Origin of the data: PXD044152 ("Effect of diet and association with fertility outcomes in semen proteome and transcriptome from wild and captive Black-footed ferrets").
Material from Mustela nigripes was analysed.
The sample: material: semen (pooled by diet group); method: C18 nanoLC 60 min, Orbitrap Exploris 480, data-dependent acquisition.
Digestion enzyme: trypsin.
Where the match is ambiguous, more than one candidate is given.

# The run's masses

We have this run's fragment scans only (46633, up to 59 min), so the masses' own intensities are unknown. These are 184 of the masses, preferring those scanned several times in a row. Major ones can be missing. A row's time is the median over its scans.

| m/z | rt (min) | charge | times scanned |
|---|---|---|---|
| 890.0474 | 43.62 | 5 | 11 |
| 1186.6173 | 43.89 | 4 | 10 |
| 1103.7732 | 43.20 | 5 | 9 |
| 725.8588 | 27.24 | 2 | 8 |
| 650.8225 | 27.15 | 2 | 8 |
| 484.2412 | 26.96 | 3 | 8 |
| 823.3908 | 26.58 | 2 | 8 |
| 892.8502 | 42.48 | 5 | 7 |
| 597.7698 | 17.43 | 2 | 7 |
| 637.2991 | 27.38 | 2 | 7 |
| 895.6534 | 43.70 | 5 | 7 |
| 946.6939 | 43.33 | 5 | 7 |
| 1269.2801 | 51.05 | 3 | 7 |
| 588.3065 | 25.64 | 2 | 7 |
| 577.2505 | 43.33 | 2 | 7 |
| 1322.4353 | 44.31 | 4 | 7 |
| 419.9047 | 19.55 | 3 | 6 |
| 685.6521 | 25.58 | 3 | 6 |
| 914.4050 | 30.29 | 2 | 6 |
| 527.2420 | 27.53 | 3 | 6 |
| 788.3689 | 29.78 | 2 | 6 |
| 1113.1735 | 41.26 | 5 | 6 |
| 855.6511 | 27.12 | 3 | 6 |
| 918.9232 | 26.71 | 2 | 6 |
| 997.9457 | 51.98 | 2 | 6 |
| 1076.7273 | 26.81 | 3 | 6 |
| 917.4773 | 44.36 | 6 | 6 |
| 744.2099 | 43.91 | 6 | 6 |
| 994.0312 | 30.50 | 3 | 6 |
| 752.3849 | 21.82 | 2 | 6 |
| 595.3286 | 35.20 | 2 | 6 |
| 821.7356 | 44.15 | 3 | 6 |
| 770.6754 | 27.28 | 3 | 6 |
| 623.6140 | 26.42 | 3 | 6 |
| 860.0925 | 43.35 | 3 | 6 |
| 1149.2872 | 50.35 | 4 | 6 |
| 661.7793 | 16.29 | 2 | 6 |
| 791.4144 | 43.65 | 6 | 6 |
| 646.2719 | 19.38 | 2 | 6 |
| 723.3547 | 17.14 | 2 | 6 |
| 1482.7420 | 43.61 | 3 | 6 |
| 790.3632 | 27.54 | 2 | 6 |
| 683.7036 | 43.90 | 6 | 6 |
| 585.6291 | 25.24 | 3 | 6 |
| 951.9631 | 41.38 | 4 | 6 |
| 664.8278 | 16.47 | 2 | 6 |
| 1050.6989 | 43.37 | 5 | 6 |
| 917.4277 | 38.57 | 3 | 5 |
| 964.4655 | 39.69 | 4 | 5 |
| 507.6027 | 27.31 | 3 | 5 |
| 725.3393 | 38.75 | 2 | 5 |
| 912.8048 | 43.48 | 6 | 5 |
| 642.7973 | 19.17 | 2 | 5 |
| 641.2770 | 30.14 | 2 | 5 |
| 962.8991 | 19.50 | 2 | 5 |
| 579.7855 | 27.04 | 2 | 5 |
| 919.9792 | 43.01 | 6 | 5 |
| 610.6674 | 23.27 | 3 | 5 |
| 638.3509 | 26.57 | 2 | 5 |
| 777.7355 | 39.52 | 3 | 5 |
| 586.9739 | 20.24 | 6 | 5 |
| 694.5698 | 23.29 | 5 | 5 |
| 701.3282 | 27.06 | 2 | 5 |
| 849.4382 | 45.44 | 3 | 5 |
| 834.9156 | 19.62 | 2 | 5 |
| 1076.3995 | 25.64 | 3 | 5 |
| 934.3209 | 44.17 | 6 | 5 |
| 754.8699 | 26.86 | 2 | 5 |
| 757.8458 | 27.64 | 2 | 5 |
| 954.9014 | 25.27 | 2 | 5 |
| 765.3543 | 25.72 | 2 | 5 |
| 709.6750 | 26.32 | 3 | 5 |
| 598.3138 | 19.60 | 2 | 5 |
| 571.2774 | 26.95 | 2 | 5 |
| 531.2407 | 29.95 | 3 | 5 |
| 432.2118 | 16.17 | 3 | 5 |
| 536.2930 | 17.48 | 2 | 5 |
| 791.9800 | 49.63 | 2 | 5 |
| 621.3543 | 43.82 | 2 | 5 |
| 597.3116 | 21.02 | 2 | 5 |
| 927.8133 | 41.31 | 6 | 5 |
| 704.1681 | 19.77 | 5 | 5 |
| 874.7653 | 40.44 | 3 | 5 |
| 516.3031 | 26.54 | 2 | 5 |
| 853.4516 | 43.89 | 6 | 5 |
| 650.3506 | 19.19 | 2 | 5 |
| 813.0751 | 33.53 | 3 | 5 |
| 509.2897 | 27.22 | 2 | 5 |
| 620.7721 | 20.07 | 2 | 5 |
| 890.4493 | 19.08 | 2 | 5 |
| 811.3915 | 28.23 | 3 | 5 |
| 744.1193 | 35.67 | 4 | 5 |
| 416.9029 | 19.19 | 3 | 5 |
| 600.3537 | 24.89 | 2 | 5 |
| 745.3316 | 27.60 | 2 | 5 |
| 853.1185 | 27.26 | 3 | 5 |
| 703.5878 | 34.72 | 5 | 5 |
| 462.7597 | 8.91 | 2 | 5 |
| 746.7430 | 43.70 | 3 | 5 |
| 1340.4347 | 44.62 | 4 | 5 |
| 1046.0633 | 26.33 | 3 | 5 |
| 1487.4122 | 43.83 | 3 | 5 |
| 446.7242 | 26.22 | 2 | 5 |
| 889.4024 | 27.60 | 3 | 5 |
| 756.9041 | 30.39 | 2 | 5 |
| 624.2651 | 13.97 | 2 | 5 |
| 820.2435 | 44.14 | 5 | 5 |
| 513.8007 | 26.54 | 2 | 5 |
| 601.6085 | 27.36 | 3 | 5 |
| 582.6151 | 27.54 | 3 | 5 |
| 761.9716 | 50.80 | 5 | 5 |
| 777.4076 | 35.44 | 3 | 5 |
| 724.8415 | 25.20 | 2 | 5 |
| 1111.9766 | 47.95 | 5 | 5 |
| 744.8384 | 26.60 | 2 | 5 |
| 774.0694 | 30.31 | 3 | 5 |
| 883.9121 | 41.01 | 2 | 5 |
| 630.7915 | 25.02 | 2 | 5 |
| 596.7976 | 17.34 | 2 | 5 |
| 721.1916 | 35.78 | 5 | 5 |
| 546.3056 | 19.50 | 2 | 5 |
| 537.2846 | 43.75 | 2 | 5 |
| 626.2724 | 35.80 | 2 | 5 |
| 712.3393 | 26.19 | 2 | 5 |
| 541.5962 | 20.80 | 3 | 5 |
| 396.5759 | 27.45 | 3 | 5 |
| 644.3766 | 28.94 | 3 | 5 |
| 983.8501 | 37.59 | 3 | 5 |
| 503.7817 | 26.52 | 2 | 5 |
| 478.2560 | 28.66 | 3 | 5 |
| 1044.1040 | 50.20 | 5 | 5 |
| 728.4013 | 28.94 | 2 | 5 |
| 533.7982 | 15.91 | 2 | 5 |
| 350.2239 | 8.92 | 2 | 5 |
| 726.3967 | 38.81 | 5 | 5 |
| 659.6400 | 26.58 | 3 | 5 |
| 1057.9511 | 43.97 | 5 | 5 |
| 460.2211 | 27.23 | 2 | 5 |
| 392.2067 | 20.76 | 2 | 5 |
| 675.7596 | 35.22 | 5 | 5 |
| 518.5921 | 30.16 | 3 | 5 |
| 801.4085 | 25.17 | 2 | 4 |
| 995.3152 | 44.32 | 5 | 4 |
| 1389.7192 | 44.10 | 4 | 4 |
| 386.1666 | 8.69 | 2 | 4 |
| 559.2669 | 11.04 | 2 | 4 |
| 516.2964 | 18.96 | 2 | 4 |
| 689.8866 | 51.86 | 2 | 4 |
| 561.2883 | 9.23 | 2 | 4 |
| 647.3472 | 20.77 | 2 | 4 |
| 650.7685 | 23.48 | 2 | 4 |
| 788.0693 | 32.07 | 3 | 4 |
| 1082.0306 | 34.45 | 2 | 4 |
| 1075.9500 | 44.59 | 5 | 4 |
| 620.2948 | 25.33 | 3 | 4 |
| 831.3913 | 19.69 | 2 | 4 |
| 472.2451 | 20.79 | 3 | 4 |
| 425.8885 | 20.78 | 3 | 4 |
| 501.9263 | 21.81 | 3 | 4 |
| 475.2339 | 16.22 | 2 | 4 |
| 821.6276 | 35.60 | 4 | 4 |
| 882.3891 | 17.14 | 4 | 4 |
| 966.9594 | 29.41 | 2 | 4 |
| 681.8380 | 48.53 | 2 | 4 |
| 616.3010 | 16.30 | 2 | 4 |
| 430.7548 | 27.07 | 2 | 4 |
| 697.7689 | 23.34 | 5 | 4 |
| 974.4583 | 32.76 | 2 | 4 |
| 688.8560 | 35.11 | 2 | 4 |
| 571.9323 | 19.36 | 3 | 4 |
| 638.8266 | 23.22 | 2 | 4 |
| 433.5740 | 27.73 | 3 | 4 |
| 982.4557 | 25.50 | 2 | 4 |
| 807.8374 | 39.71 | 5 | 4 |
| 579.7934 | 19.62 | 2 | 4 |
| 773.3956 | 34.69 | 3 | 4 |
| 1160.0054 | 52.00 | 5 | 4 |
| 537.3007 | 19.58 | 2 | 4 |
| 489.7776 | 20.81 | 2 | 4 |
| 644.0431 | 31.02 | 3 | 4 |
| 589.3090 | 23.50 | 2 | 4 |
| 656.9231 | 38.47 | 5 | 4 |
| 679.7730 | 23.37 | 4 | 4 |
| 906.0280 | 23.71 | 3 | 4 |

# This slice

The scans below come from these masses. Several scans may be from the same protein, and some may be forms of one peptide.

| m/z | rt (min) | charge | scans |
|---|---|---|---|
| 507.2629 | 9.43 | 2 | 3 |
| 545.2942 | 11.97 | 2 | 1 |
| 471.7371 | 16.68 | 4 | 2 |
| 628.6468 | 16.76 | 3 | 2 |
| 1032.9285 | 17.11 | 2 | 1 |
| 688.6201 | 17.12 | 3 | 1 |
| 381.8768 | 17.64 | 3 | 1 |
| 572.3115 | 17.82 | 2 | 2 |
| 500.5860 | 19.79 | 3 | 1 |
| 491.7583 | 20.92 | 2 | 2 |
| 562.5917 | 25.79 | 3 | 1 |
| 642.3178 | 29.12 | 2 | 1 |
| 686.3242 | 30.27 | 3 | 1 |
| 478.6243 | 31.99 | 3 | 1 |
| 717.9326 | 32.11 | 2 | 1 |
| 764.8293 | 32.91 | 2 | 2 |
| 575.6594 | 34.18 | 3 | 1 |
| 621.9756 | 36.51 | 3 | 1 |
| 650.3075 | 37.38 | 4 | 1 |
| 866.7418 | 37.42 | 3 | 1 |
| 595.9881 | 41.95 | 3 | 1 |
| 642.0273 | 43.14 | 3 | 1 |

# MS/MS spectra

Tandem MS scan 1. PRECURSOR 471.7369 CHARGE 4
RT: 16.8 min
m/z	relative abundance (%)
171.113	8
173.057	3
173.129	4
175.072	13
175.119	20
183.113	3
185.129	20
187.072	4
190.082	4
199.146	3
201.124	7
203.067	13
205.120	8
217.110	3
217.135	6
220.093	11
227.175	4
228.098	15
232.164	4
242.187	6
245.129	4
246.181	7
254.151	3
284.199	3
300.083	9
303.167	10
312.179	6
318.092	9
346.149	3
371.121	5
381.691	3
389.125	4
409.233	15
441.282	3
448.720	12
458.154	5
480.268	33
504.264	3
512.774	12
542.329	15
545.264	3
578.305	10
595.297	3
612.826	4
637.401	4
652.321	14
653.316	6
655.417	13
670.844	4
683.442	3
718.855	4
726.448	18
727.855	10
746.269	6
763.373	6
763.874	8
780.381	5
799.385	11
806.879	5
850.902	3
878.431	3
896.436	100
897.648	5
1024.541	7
Proposed sequence: LASSADDSLKPFGDAPHR (confident, 99%)
Labelled peaks: 173.06: GD internal, 173.13: SL-CO internal, 175.07: SS internal, 175.12: y1, 183.11: SL-H2O internal, 185.13: b2, 187.07: AD internal, 201.12: SL internal, 203.07: DS internal, 205.12: y3^2+, 217.14: PF-CO internal, 242.19: LK internal, 245.13: PF internal, 254.15: b3-H2O, 300.08: DDS-H2O internal, 312.18: y2, 318.09: DDS internal, 409.23: y3, 448.72: y8^2+, 480.27: y4, 504.26: y9-NH3^2+, 512.77: y9^2+, 545.26: b6, 595.30: y5, 612.83: y11^2+, 652.32: y6, 718.86: y13-H2O^2+, 727.86: y13^2+, 763.37: y14^2+, 763.87: y14^2+ iso1, 799.39: y7, 806.88: y15^2+, 878.43: y8-H2O, 896.44: y8, 1024.54: y9

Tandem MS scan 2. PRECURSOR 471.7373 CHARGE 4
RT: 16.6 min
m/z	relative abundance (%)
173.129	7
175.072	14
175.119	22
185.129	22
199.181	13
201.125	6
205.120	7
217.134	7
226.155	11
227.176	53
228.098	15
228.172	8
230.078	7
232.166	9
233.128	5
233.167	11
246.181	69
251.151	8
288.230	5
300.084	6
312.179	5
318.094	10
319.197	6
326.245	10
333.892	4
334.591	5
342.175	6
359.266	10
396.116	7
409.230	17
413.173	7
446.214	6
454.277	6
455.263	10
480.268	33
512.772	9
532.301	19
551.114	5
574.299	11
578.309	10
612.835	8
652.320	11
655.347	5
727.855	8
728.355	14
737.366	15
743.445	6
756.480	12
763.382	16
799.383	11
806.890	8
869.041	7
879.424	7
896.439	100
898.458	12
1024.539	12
Same precursor as scan 1 and at about the same time. The peaks in common include scan 1's y7, y8, y9, y9^2+, y11^2+, y13^2+, y14^2+ and y15^2+.
Proposed sequence: LASSADDSLKPFGDAPHR (confident, 99%)
Labelled peaks: 175.12: y1, 185.13: b2, 205.12: y3^2+, 300.08: DDS-H2O internal, 312.18: y2, 318.09: DDS internal, 409.23: y3, 480.27: y4, 512.77: y9^2+, 612.84: y11^2+, 652.32: y6, 727.86: y13^2+, 728.36: y13^2+ iso1, 763.38: y14^2+, 799.38: y7, 806.89: y15^2+, 879.42: y8-NH3, 896.44: y8, 1024.54: y9

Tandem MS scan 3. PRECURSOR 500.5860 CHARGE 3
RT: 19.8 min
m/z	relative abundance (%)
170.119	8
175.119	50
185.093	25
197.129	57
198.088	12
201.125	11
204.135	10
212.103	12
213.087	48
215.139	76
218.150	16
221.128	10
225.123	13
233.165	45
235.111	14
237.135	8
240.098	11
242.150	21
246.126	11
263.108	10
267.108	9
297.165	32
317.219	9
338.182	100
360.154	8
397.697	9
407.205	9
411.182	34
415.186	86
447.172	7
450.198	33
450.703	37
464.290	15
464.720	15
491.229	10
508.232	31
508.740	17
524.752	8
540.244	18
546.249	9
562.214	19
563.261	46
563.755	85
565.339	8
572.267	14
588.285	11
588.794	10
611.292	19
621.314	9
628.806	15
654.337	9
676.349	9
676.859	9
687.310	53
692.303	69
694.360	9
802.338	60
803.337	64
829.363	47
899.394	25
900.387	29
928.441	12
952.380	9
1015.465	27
Proposed sequence: EILQSVHEC(cam)IDR selected as M+1 (confident, 99%)
Labelled peaks: 175.12: y1, 215.14: a2, 225.12: b2-H2O, 415.19: y6^2+, 464.72: y7^2+, 508.23: y8^2+, 540.24: b9-NH3^2+, 563.26: y4, 563.76: y9-NH3^2+, 572.27: y9^2+, 628.81: y10^2+, 676.35: y11-H2O^2+, 692.30: y5, 829.36: y6, 928.44: y7, 1015.47: y8

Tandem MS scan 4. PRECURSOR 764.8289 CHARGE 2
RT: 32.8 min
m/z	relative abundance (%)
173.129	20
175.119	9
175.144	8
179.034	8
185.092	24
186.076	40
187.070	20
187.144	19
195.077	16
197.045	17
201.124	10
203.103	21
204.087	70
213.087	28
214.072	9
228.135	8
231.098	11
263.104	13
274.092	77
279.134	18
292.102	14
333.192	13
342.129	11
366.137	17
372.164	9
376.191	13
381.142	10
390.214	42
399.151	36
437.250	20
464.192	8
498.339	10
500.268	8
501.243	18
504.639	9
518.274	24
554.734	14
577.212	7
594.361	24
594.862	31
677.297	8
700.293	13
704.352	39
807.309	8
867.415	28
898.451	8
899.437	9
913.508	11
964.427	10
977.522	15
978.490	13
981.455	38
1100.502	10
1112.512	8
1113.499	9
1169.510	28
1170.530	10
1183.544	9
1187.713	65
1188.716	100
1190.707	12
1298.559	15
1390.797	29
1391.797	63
Proposed sequence: ETEGMNYWQGWK (confident, 99%)
Labelled peaks: 203.10: a2, 213.09: b2-H2O, 231.10: b2, 333.19: y2, 342.13: b3-H2O, 372.16: WQG internal, 390.21: y3, 399.15: b4-H2O, 464.19: NYW internal, 501.24: y4-NH3, 518.27: y4, 704.35: y5, 807.31: b7-H2O, 867.42: y6, 964.43: y7-NH3, 981.46: y7, 1112.51: y8, 1169.51: y9, 1298.56: y10

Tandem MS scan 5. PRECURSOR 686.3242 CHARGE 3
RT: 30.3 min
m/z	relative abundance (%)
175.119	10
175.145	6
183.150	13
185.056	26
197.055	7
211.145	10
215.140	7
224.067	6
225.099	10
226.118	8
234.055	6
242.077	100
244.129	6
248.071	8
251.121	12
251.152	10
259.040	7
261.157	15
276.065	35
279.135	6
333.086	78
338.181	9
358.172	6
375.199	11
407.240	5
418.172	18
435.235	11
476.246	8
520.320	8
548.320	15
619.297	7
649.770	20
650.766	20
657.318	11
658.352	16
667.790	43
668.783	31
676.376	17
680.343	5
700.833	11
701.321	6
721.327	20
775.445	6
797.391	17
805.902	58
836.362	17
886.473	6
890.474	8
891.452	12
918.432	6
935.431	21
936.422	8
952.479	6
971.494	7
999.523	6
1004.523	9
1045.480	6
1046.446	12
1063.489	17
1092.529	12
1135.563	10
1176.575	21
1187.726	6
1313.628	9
Proposed sequence: DC(cam)GIPLSHLQVDGGMTNNK selected as M+1 (confident, 99%)
Labelled peaks: 183.15: IP-CO internal, 211.15: IP internal, 225.10: SH internal, 244.13: y2-NH3, 248.07: a2, 251.15: HL internal, 261.16: y2, 276.07: b2, 333.09: b3, 338.18: LSH internal, 358.17: y3-NH3, 375.20: y3, 435.24: PLSH internal, 476.25: y4, 548.32: PLSHL internal, 657.32: y12^2+, 676.38: PLSHLQ internal, 700.83: y13^2+, 721.33: y7, 797.39: y15-NH3^2+, 805.90: y15^2+, 836.36: y8, 935.43: y9, 1045.48: y10-H2O, 1046.45: y10-NH3, 1063.49: y10, 1176.58: y11, 1313.63: y12

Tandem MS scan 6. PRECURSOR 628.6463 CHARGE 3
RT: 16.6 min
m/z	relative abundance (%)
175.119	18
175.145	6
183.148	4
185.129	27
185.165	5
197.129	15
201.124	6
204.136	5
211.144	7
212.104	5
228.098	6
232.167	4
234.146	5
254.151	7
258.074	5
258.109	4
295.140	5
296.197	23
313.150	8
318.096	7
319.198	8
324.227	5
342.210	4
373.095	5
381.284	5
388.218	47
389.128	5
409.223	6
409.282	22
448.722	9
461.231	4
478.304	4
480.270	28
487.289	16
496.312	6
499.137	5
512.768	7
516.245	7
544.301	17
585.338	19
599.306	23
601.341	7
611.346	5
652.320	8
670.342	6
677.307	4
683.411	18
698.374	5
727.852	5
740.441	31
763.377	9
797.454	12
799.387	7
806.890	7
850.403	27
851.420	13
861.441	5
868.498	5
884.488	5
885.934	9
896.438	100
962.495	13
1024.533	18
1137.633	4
The same neutral mass as scan 1, at another charge and at about the same time. Recurring here: that scan's y7, y8, y8^2+, y9, y9^2+, y13^2+, y14^2+ and y15^2+.
Proposed sequence: LASSADDSLKPFGDAPHR (confident, 99%)
Labelled peaks: 175.12: y1, 185.13: b2, 201.12: SL internal, 254.15: b3-H2O, 318.10: DDS internal, 389.13: SADD internal, 409.22: y3, 448.72: y8^2+, 480.27: y4, 512.77: y9^2+, 652.32: y6, 670.34: y12^2+, 727.85: y13^2+, 763.38: y14^2+, 799.39: y7, 806.89: y15^2+, 850.40: y16^2+, 885.93: y17^2+, 896.44: y8, 1024.53: y9, 1137.63: y10

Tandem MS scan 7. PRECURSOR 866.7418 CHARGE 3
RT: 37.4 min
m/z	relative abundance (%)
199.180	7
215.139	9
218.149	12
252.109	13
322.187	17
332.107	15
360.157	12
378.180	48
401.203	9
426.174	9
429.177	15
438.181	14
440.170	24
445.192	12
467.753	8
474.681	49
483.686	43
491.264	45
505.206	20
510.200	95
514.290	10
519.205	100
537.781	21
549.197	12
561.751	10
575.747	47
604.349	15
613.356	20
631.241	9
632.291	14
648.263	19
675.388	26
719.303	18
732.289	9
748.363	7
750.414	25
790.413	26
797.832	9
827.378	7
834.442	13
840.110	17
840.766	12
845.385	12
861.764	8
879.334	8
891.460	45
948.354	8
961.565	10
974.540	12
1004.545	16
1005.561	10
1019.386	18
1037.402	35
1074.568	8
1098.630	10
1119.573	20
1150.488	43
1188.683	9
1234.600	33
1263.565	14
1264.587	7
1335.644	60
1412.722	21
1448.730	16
Proposed sequence: NHC(cam)HVAC(cam)SALITDDLTDAIIC(cam)AK (confident, 99%)
Labelled peaks: 215.14: IT internal, 218.15: y2, 252.11: b2, 332.11: TDD internal, 360.16: b6^2+, 378.18: y3, 401.20: LTDA internal, 440.17: b7^2+, 445.19: ITDD internal, 474.68: b8-H2O^2+, 483.69: b8^2+, 491.26: y4, 510.20: b9-H2O^2+, 519.21: b9^2+, 549.20: b4, 575.75: b10^2+, 604.35: y5, 631.24: b5-NH3, 632.29: b11^2+, 648.26: b5, 675.39: y6, 719.30: b6, 790.41: y7, 797.83: b14^2+, 845.39: b15-H2O^2+, 879.33: b7, 891.46: y8, 948.35: b8-H2O, 1004.55: y9, 1019.39: b9-H2O, 1037.40: b9, 1119.57: y10, 1150.49: b10, 1234.60: y11, 1263.57: b11, 1335.64: y12, 1448.73: y13

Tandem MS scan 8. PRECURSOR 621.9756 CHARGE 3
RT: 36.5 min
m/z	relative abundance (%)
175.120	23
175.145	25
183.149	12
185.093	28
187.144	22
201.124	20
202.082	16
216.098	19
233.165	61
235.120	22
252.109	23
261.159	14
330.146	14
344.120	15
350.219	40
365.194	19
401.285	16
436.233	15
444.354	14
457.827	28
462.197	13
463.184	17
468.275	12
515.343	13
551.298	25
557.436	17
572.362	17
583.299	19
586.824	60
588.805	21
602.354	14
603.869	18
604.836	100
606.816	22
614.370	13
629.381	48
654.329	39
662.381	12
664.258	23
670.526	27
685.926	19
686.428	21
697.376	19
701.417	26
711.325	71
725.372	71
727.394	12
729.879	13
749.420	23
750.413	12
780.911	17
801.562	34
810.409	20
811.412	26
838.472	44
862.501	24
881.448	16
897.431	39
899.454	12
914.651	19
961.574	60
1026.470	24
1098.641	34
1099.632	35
Proposed sequence: NHIAFAALESVC(cam)FQTR (confident, 99%)
Labelled peaks: 175.12: y1, 252.11: b2, 365.19: b3, 436.23: b4, 551.30: y4, 583.30: b5, 654.33: b6, 697.38: a7, 711.33: y5, 725.37: b7, 838.47: b8, 897.43: y7, 1026.47: y8

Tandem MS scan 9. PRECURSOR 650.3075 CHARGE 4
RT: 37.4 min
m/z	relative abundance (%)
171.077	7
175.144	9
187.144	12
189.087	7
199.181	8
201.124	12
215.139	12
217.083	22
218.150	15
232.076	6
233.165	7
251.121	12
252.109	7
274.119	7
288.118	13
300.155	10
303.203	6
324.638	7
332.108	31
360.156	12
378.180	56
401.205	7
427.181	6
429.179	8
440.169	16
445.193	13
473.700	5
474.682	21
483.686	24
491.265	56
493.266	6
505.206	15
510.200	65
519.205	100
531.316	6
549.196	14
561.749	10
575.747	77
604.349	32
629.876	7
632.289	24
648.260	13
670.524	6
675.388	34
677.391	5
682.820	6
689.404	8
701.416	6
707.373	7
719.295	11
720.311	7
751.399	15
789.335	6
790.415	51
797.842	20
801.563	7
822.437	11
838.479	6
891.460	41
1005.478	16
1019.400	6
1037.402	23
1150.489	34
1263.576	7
Same neutral mass as scan 7, in a different charge state and at about the same time. The peaks in common include scan 7's b14^2+, y2, y3, y4, y5, y6, y7 and y8.
Proposed sequence: NHC(cam)HVAC(cam)SALITDDLTDAIIC(cam)AK (confident, 99%)
Labelled peaks: 187.14: IT-CO internal, 189.09: TD-CO internal, 201.12: y2-NH3, 215.14: IT internal, 217.08: TD internal, 218.15: y2, 232.08: AC(cam) internal, 252.11: b2, 274.12: IC(cam) internal, 288.12: TDA internal, 300.16: DAI internal, 324.64: b5^2+, 332.11: TDD internal, 360.16: b6^2+, 378.18: y3, 401.21: LTDA internal, 440.17: b7^2+, 445.19: ITDD internal, 474.68: b8-H2O^2+, 483.69: b8^2+, 491.27: y4, 510.20: b9-H2O^2+, 519.21: b9^2+, 549.20: b4, 575.75: b10^2+, 604.35: y5, 632.29: b11^2+, 648.26: b5, 675.39: y6, 682.82: b12^2+, 789.34: b14-NH3^2+, 790.42: y7, 797.84: b14^2+, 891.46: y8, 1019.40: b9-H2O, 1037.40: b9, 1150.49: b10, 1263.58: b11

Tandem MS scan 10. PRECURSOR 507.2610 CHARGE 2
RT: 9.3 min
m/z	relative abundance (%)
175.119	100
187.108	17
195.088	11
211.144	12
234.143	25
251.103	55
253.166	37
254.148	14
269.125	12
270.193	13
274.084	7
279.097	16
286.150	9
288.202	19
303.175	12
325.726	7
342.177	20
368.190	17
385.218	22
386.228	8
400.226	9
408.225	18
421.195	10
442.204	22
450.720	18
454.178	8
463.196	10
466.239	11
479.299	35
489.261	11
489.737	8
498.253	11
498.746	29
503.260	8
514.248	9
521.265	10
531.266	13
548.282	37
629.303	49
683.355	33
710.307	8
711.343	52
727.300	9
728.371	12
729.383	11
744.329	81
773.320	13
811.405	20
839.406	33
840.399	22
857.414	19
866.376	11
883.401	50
Proposed sequence: LRDYYQR (confident, 99%)
Labelled peaks: 175.12: y1, 251.10: DY-CO internal, 253.17: b2-NH3, 270.19: b2, 279.10: DY internal, 286.15: y2-NH3, 303.18: y2, 368.19: b3-NH3, 385.22: b3, 442.20: y6-NH3^2+, 450.72: y6^2+, 466.24: y3, 498.25: p-H2O^2+, 498.75: p-NH3^2+, 548.28: b4, 629.30: y4, 711.34: b5, 727.30: y5-NH3, 744.33: y5, 811.41: a6, 839.41: b6, 883.40: y6-NH3

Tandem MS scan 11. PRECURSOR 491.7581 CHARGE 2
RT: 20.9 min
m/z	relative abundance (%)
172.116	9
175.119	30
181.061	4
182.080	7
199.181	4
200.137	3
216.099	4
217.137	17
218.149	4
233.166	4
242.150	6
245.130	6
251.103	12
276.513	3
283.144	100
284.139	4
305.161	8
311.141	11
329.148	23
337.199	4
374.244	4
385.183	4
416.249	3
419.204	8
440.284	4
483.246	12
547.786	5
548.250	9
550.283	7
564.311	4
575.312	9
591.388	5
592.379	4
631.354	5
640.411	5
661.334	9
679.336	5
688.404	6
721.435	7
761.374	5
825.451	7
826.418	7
Proposed sequence: RFDEIFR (confident, 99%)
Labelled peaks: 175.12: y1, 305.16: y2-NH3, 419.20: b3, 483.25: p-NH3^2+, 548.25: b4, 564.31: y4, 661.33: b5, 679.34: y5, 826.42: y6

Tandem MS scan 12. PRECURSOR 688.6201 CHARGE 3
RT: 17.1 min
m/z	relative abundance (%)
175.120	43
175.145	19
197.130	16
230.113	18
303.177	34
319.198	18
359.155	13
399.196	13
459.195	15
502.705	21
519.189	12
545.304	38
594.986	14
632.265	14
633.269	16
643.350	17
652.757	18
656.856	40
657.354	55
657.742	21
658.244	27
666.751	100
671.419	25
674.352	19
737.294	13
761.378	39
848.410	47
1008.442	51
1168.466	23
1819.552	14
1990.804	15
Proposed sequence: IC(cam)TQEYTC(cam)C(cam)SSEIEQR (confident, 99%)
Labelled peaks: 175.12: y1, 303.18: y2, 359.16: TQE internal, 519.19: C(cam)TQE internal, 545.30: y4, 632.27: b5, 674.35: y5, 761.38: y6, 848.41: y7, 1008.44: y8, 1168.47: y9

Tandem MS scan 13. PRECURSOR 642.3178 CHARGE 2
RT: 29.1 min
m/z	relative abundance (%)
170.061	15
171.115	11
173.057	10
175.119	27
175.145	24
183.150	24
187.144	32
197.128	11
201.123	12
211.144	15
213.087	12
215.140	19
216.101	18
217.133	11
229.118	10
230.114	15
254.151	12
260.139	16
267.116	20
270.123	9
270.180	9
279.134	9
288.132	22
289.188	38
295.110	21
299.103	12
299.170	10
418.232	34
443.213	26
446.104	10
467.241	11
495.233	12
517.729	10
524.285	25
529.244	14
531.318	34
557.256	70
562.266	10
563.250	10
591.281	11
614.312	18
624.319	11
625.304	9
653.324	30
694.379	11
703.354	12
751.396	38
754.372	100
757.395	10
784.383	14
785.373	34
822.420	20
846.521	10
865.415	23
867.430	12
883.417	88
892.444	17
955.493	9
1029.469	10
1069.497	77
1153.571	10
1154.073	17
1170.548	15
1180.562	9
Proposed sequence: LTWETETTFR (confident, 99%)
Labelled peaks: 175.12: y1, 187.14: a2, 197.13: b2-H2O, 215.14: b2, 524.29: y4, 653.32: y5, 754.37: y6, 865.42: y7-H2O, 883.42: y7, 1069.50: y8, 1170.55: y9

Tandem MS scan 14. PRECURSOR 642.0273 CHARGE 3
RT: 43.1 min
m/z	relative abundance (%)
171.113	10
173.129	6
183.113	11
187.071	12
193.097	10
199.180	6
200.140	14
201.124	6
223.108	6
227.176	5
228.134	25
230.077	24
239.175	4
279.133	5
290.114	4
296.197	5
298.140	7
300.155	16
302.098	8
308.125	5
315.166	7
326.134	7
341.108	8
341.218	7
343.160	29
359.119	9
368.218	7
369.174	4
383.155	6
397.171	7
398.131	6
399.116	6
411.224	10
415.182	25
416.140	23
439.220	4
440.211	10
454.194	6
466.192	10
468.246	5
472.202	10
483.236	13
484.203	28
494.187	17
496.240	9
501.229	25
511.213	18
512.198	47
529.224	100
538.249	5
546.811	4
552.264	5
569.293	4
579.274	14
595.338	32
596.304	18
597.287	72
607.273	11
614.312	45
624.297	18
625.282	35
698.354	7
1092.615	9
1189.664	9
Proposed sequence: GYSLSLLPPALISGEHLR selected as M+1 (tentative, 50%)
Labelled peaks: 193.10: a2, 290.11: b3-H2O, 308.13: b3, 546.81: y10^2+, 595.34: y11^2+, 698.35: y6, 1092.62: y10, 1189.66: y11

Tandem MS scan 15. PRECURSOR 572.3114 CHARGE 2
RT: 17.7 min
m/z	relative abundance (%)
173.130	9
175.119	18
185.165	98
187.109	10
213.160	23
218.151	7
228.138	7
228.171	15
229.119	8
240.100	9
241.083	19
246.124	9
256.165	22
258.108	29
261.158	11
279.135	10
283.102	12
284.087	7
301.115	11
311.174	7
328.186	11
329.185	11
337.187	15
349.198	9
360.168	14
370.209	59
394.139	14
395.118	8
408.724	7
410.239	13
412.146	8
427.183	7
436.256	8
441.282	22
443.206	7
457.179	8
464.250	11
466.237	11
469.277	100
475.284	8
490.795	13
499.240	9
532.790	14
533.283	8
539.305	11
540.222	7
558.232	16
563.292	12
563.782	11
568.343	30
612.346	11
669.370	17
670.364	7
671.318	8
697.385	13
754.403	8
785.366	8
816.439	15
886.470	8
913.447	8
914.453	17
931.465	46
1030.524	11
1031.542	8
Proposed sequence: LVDFGHTLNK (confident, 99%)
Labelled peaks: 185.17: a2, 213.16: b2, 261.16: y2, 311.17: TLN-H2O internal, 328.19: b3, 329.19: TLN internal, 408.72: y7^2+, 443.21: FGHT internal, 466.24: y8^2+, 475.28: y4, 612.35: y5, 669.37: y6, 816.44: y7, 913.45: y8-H2O, 914.45: y8-NH3, 931.47: y8, 1030.52: y9

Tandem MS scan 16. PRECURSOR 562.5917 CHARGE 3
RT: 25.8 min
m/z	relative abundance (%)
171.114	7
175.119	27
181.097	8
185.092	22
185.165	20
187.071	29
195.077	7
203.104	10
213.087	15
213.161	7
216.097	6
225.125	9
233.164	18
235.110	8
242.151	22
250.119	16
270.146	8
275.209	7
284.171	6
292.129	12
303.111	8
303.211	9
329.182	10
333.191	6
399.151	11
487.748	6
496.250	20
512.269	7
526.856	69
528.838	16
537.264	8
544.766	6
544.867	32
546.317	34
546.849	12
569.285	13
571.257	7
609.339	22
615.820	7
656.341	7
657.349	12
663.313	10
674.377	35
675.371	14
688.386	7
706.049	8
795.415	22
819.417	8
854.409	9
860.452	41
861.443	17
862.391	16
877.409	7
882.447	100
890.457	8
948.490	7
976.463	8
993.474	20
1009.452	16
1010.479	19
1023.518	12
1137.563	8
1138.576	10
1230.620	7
Proposed sequence: ETEGMNYWQGWKR selected as M+1 (confident, 99%)
Labelled peaks: 175.12: y1, 203.10: a2, 213.09: b2-H2O, 303.11: GMN internal, 303.21: y2, 329.18: y5-NH3^2+, 399.15: b4-H2O, 512.27: y7^2+, 546.32: y4, 569.29: y8^2+, 657.35: y5-NH3, 663.31: y10^2+, 674.38: y5, 860.45: y6, 1023.52: y7, 1137.56: y8, 1138.58: y8 iso1

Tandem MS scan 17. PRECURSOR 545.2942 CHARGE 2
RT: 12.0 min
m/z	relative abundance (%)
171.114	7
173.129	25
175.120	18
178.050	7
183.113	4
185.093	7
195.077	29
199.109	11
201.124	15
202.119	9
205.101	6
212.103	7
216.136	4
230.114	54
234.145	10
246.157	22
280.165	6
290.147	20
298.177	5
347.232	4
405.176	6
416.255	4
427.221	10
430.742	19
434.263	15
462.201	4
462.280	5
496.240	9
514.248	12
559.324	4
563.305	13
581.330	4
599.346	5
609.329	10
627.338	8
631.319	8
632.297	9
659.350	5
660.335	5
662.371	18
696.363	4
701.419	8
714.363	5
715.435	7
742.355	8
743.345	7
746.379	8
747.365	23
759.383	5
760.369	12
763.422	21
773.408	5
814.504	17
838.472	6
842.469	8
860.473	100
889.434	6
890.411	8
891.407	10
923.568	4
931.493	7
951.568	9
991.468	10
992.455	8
Proposed sequence: TQPTVESLSK (confident, 99%)
Labelled peaks: 171.11: PT-CO internal, 173.13: TV-CO internal, 183.11: TV-H2O internal, 199.11: PT internal, 201.12: TV internal, 202.12: a2, 212.10: b2-H2O, 216.14: y2-H2O, 230.11: b2, 234.15: y2, 280.17: PTV-H2O internal, 298.18: PTV internal, 347.23: y3, 416.26: y4-H2O, 427.22: PTVE internal, 430.74: y8^2+, 434.26: y4, 514.25: PTVES internal, 563.31: y5, 627.34: PTVESL internal, 662.37: y6, 763.42: y7, 842.47: y8-H2O, 860.47: y8

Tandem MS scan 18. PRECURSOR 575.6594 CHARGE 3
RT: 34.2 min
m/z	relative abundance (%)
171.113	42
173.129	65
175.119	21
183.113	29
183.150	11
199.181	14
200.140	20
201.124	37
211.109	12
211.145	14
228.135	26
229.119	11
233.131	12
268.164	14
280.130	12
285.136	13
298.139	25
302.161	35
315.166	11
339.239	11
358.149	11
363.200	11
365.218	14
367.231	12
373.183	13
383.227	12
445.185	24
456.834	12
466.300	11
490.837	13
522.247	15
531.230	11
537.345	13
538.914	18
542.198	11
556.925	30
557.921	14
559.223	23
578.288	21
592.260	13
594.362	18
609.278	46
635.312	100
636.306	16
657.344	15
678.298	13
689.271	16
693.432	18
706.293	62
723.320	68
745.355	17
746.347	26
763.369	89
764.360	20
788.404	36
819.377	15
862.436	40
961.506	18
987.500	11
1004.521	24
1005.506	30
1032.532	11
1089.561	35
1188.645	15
Proposed sequence: AVVGPLVGAVVQGTNSTR (confident, 99%)
Labelled peaks: 171.11: b2, 175.12: y1, 228.14: VGA internal, 268.16: GPL internal, 363.20: y3, 373.18: y7-H2O^2+, 537.35: b6, 578.29: y5, 635.31: y6, 693.43: b8, 745.36: y7-H2O, 746.35: y7-NH3, 763.37: y7, 862.44: y8, 961.51: y9, 1032.53: y10, 1089.56: y11, 1188.65: y12

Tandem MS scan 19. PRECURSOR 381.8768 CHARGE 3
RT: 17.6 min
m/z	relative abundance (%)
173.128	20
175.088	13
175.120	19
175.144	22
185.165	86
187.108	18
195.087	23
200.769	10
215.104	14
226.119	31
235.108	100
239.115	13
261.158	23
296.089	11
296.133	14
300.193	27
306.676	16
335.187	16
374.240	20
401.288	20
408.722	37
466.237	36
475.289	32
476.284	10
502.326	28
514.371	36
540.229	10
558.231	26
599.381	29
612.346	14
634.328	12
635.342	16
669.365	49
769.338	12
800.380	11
The same neutral mass as scan 15, in a different charge state and at about the same time. Shared peaks include scan 15's y2, y4, y5, y6, y7^2+ and y8^2+.
Proposed sequence: LVDFGHTLNK (confident, 99%)
Labelled peaks: 185.17: a2, 187.11: VD-CO internal, 195.09: GH internal, 215.10: VD internal, 239.12: HT internal, 261.16: y2, 296.13: GHT internal, 300.19: a3, 306.68: y5^2+, 335.19: y6^2+, 374.24: y3, 408.72: y7^2+, 466.24: y8^2+, 475.29: y4, 612.35: y5, 669.37: y6

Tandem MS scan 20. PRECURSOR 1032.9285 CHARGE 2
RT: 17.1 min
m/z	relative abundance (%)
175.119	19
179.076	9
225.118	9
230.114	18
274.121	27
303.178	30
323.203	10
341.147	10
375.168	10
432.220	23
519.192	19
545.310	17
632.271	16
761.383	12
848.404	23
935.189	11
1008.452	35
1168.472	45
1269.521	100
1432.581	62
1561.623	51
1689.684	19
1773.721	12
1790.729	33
Proposed sequence: IC(cam)TQEYTC(cam)C(cam)SSEIEQR selected as M+1 (confident, 99%)
Labelled peaks: 175.12: y1, 230.11: TQ internal, 274.12: b2, 303.18: y2, 375.17: b3, 432.22: y3, 545.31: y4, 632.27: b5, 761.38: y6, 848.40: y7, 1008.45: y8, 1168.47: y9, 1269.52: y10, 1432.58: y11, 1561.62: y12, 1689.68: y13, 1773.72: y14-NH3, 1790.73: y14

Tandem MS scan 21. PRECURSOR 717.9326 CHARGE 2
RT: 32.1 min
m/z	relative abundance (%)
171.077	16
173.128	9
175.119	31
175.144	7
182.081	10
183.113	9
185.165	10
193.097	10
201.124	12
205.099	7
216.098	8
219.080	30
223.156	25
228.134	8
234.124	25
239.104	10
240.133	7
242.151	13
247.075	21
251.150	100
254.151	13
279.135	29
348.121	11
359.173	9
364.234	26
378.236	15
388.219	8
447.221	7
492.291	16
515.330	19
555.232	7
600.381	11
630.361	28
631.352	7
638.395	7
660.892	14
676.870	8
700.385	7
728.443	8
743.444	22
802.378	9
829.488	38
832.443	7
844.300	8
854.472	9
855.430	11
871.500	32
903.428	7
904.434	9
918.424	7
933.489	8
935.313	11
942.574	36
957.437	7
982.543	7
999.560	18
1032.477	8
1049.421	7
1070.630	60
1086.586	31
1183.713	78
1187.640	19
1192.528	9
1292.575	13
Proposed sequence: LHLQITQALVAAR selected as M+1 (confident, 99%)
Labelled peaks: 175.12: y1, 223.16: a2, 242.15: LQ internal, 251.15: b2, 364.23: b3, 492.29: b4, 600.38: y6, 660.89: y12^2+, 728.44: y7, 829.49: y8, 942.57: y9, 1070.63: y10, 1183.71: y11

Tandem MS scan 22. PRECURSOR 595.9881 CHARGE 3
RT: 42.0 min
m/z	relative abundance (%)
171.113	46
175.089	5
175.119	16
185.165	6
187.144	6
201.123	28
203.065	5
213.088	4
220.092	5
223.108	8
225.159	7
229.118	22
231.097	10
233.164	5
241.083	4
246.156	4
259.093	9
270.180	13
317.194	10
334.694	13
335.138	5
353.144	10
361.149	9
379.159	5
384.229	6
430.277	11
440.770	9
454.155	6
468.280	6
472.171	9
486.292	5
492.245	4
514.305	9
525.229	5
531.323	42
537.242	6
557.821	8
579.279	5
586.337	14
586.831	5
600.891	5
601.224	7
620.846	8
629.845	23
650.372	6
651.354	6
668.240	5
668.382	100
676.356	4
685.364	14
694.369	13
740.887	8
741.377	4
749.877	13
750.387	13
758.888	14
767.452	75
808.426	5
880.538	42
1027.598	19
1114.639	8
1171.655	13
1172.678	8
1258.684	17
Proposed sequence: GLVEESGSFLVHTLAAR (confident, 99%)
Labelled peaks: 171.11: b2, 175.12: y1, 201.12: VE-CO internal, 229.12: VE internal, 231.10: EE-CO internal, 241.08: EE-H2O internal, 246.16: y2, 259.09: EE internal, 270.18: b3, 317.19: y3, 334.69: y6^2+, 379.16: SGSF internal, 384.23: y7^2+, 430.28: y4, 440.77: y8^2+, 514.31: y9^2+, 531.32: y5, 557.82: y10^2+, 586.34: y11^2+, 620.85: y12-H2O^2+, 629.85: y12^2+, 650.37: y6-H2O, 651.35: y6-NH3, 668.38: y6, 685.36: y13-H2O^2+, 694.37: y13^2+, 749.88: y14-H2O^2+, 750.39: y14-NH3^2+, 758.89: y14^2+, 767.45: y7, 808.43: y15^2+, 880.54: y8, 1027.60: y9, 1114.64: y10, 1171.66: y11, 1258.68: y12

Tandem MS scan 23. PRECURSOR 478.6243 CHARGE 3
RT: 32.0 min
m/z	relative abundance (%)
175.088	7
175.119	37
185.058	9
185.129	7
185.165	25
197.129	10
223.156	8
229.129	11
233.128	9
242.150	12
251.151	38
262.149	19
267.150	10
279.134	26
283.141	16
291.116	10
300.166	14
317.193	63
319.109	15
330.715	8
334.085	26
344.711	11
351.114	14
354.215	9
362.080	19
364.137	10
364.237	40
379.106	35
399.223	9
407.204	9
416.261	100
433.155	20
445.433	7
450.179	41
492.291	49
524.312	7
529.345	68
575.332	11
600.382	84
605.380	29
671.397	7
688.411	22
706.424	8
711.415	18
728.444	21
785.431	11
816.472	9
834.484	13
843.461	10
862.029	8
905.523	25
Proposed sequence: LHLQITQALVAAR (confident, 99%)
Labelled peaks: 175.12: y1, 185.13: AL internal, 223.16: a2, 229.13: y2-NH3, 242.15: LQ internal, 251.15: b2, 300.17: y3-NH3, 317.19: y3, 344.71: b6-H2O^2+, 364.24: b3, 416.26: y4, 492.29: b4, 529.35: y5, 600.38: y6, 605.38: b5, 688.41: b6-H2O, 706.42: b6, 711.42: y7-NH3, 728.44: y7, 816.47: b7-H2O, 834.48: b7, 905.52: b8

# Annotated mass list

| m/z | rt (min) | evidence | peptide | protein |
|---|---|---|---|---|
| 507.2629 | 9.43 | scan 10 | LRDYYQR | GPC2 |
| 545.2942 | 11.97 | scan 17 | TQPTVESLSK | a variant or close relative of glycerol kinase (A0A8U0TG11) |
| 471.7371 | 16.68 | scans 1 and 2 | LASSADDSLKPFGDAPHR | GPC2 |
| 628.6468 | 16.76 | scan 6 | LASSADDSLKPFGDAPHR | GPC2 |
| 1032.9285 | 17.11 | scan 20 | IC(cam)TQEYTC(cam)C(cam)SSEIEQR selected as M+1 | GPC2 |
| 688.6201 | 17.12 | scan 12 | IC(cam)TQEYTC(cam)C(cam)SSEIEQR | GPC2 |
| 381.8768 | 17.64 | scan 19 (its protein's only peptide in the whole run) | LVDFGHTLNK | Lymphocyte antigen 6E (G9K903) (rests on one peptide) |
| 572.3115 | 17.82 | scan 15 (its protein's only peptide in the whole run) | LVDFGHTLNK | Lymphocyte antigen 6E (G9K903) (rests on one peptide) |
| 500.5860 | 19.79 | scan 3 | EILQSVHEC(cam)IDR selected as M+1 | a variant or close relative of glycerol kinase (A0A8U0TG11) |
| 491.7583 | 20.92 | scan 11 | RFDEIFR | GPC2 |
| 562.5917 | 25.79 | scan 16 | ETEGMNYWQGWKR selected as M+1 | Lysozyme-like protein 1 (M3YUE9) |
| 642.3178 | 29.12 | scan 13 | LTWETETTFR | GPC2 |
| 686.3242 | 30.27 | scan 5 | DC(cam)GIPLSHLQVDGGMTNNK selected as M+1 | glycerol kinase (A0A8U0TG11) |
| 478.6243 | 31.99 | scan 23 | LHLQITQALVAAR | GPC2 |
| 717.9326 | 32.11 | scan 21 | LHLQITQALVAAR selected as M+1 | GPC2 |
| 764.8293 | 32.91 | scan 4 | ETEGMNYWQGWK | Lysozyme-like protein 1 (M3YUE9) |
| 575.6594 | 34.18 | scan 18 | AVVGPLVGAVVQGTNSTR | a variant or close relative of glycerol kinase (A0A8U0TG11) |
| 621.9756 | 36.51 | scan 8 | NHIAFAALESVC(cam)FQTR | a variant or close relative of glycerol kinase (A0A8U0TG11) |
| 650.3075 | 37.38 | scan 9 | NHC(cam)HVAC(cam)SALITDDLTDAIIC(cam)AK | Lysozyme-like protein 1 (M3YUE9) |
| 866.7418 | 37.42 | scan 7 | NHC(cam)HVAC(cam)SALITDDLTDAIIC(cam)AK | Lysozyme-like protein 1 (M3YUE9) |
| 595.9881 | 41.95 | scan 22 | GLVEESGSFLVHTLAAR | GPC2 |
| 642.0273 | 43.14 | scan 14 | GYSLSLLPPALISGEHLR selected as M+1 (uncertain) | GPC2, if the peptide is right |

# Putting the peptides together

- Scans 1, 2, 6, 10, 11, 12, 13, 20, 21, 22 and 23: 7 peptides of Glypican-2 isoform X1 (GPC2, A0A8U0TFR8, Mustela putorius). These scans cover residues 61-103, 106-112, 148-154 and 195-225 of its 611 residues. Scan 14 may belong here too.
- Scans 3, 5, 8, 17 and 18: 5 peptides of glycerol kinase (GK, A0A8U0TG11, Mustela putorius) or of its close relatives.
- Scans 4, 7, 9 and 16: 3 peptides of Lysozyme-like protein 1 (LOC101675016, M3YUE9, Mustela putorius). These scans cover residues 92-114 and 119-131 of its 148 residues.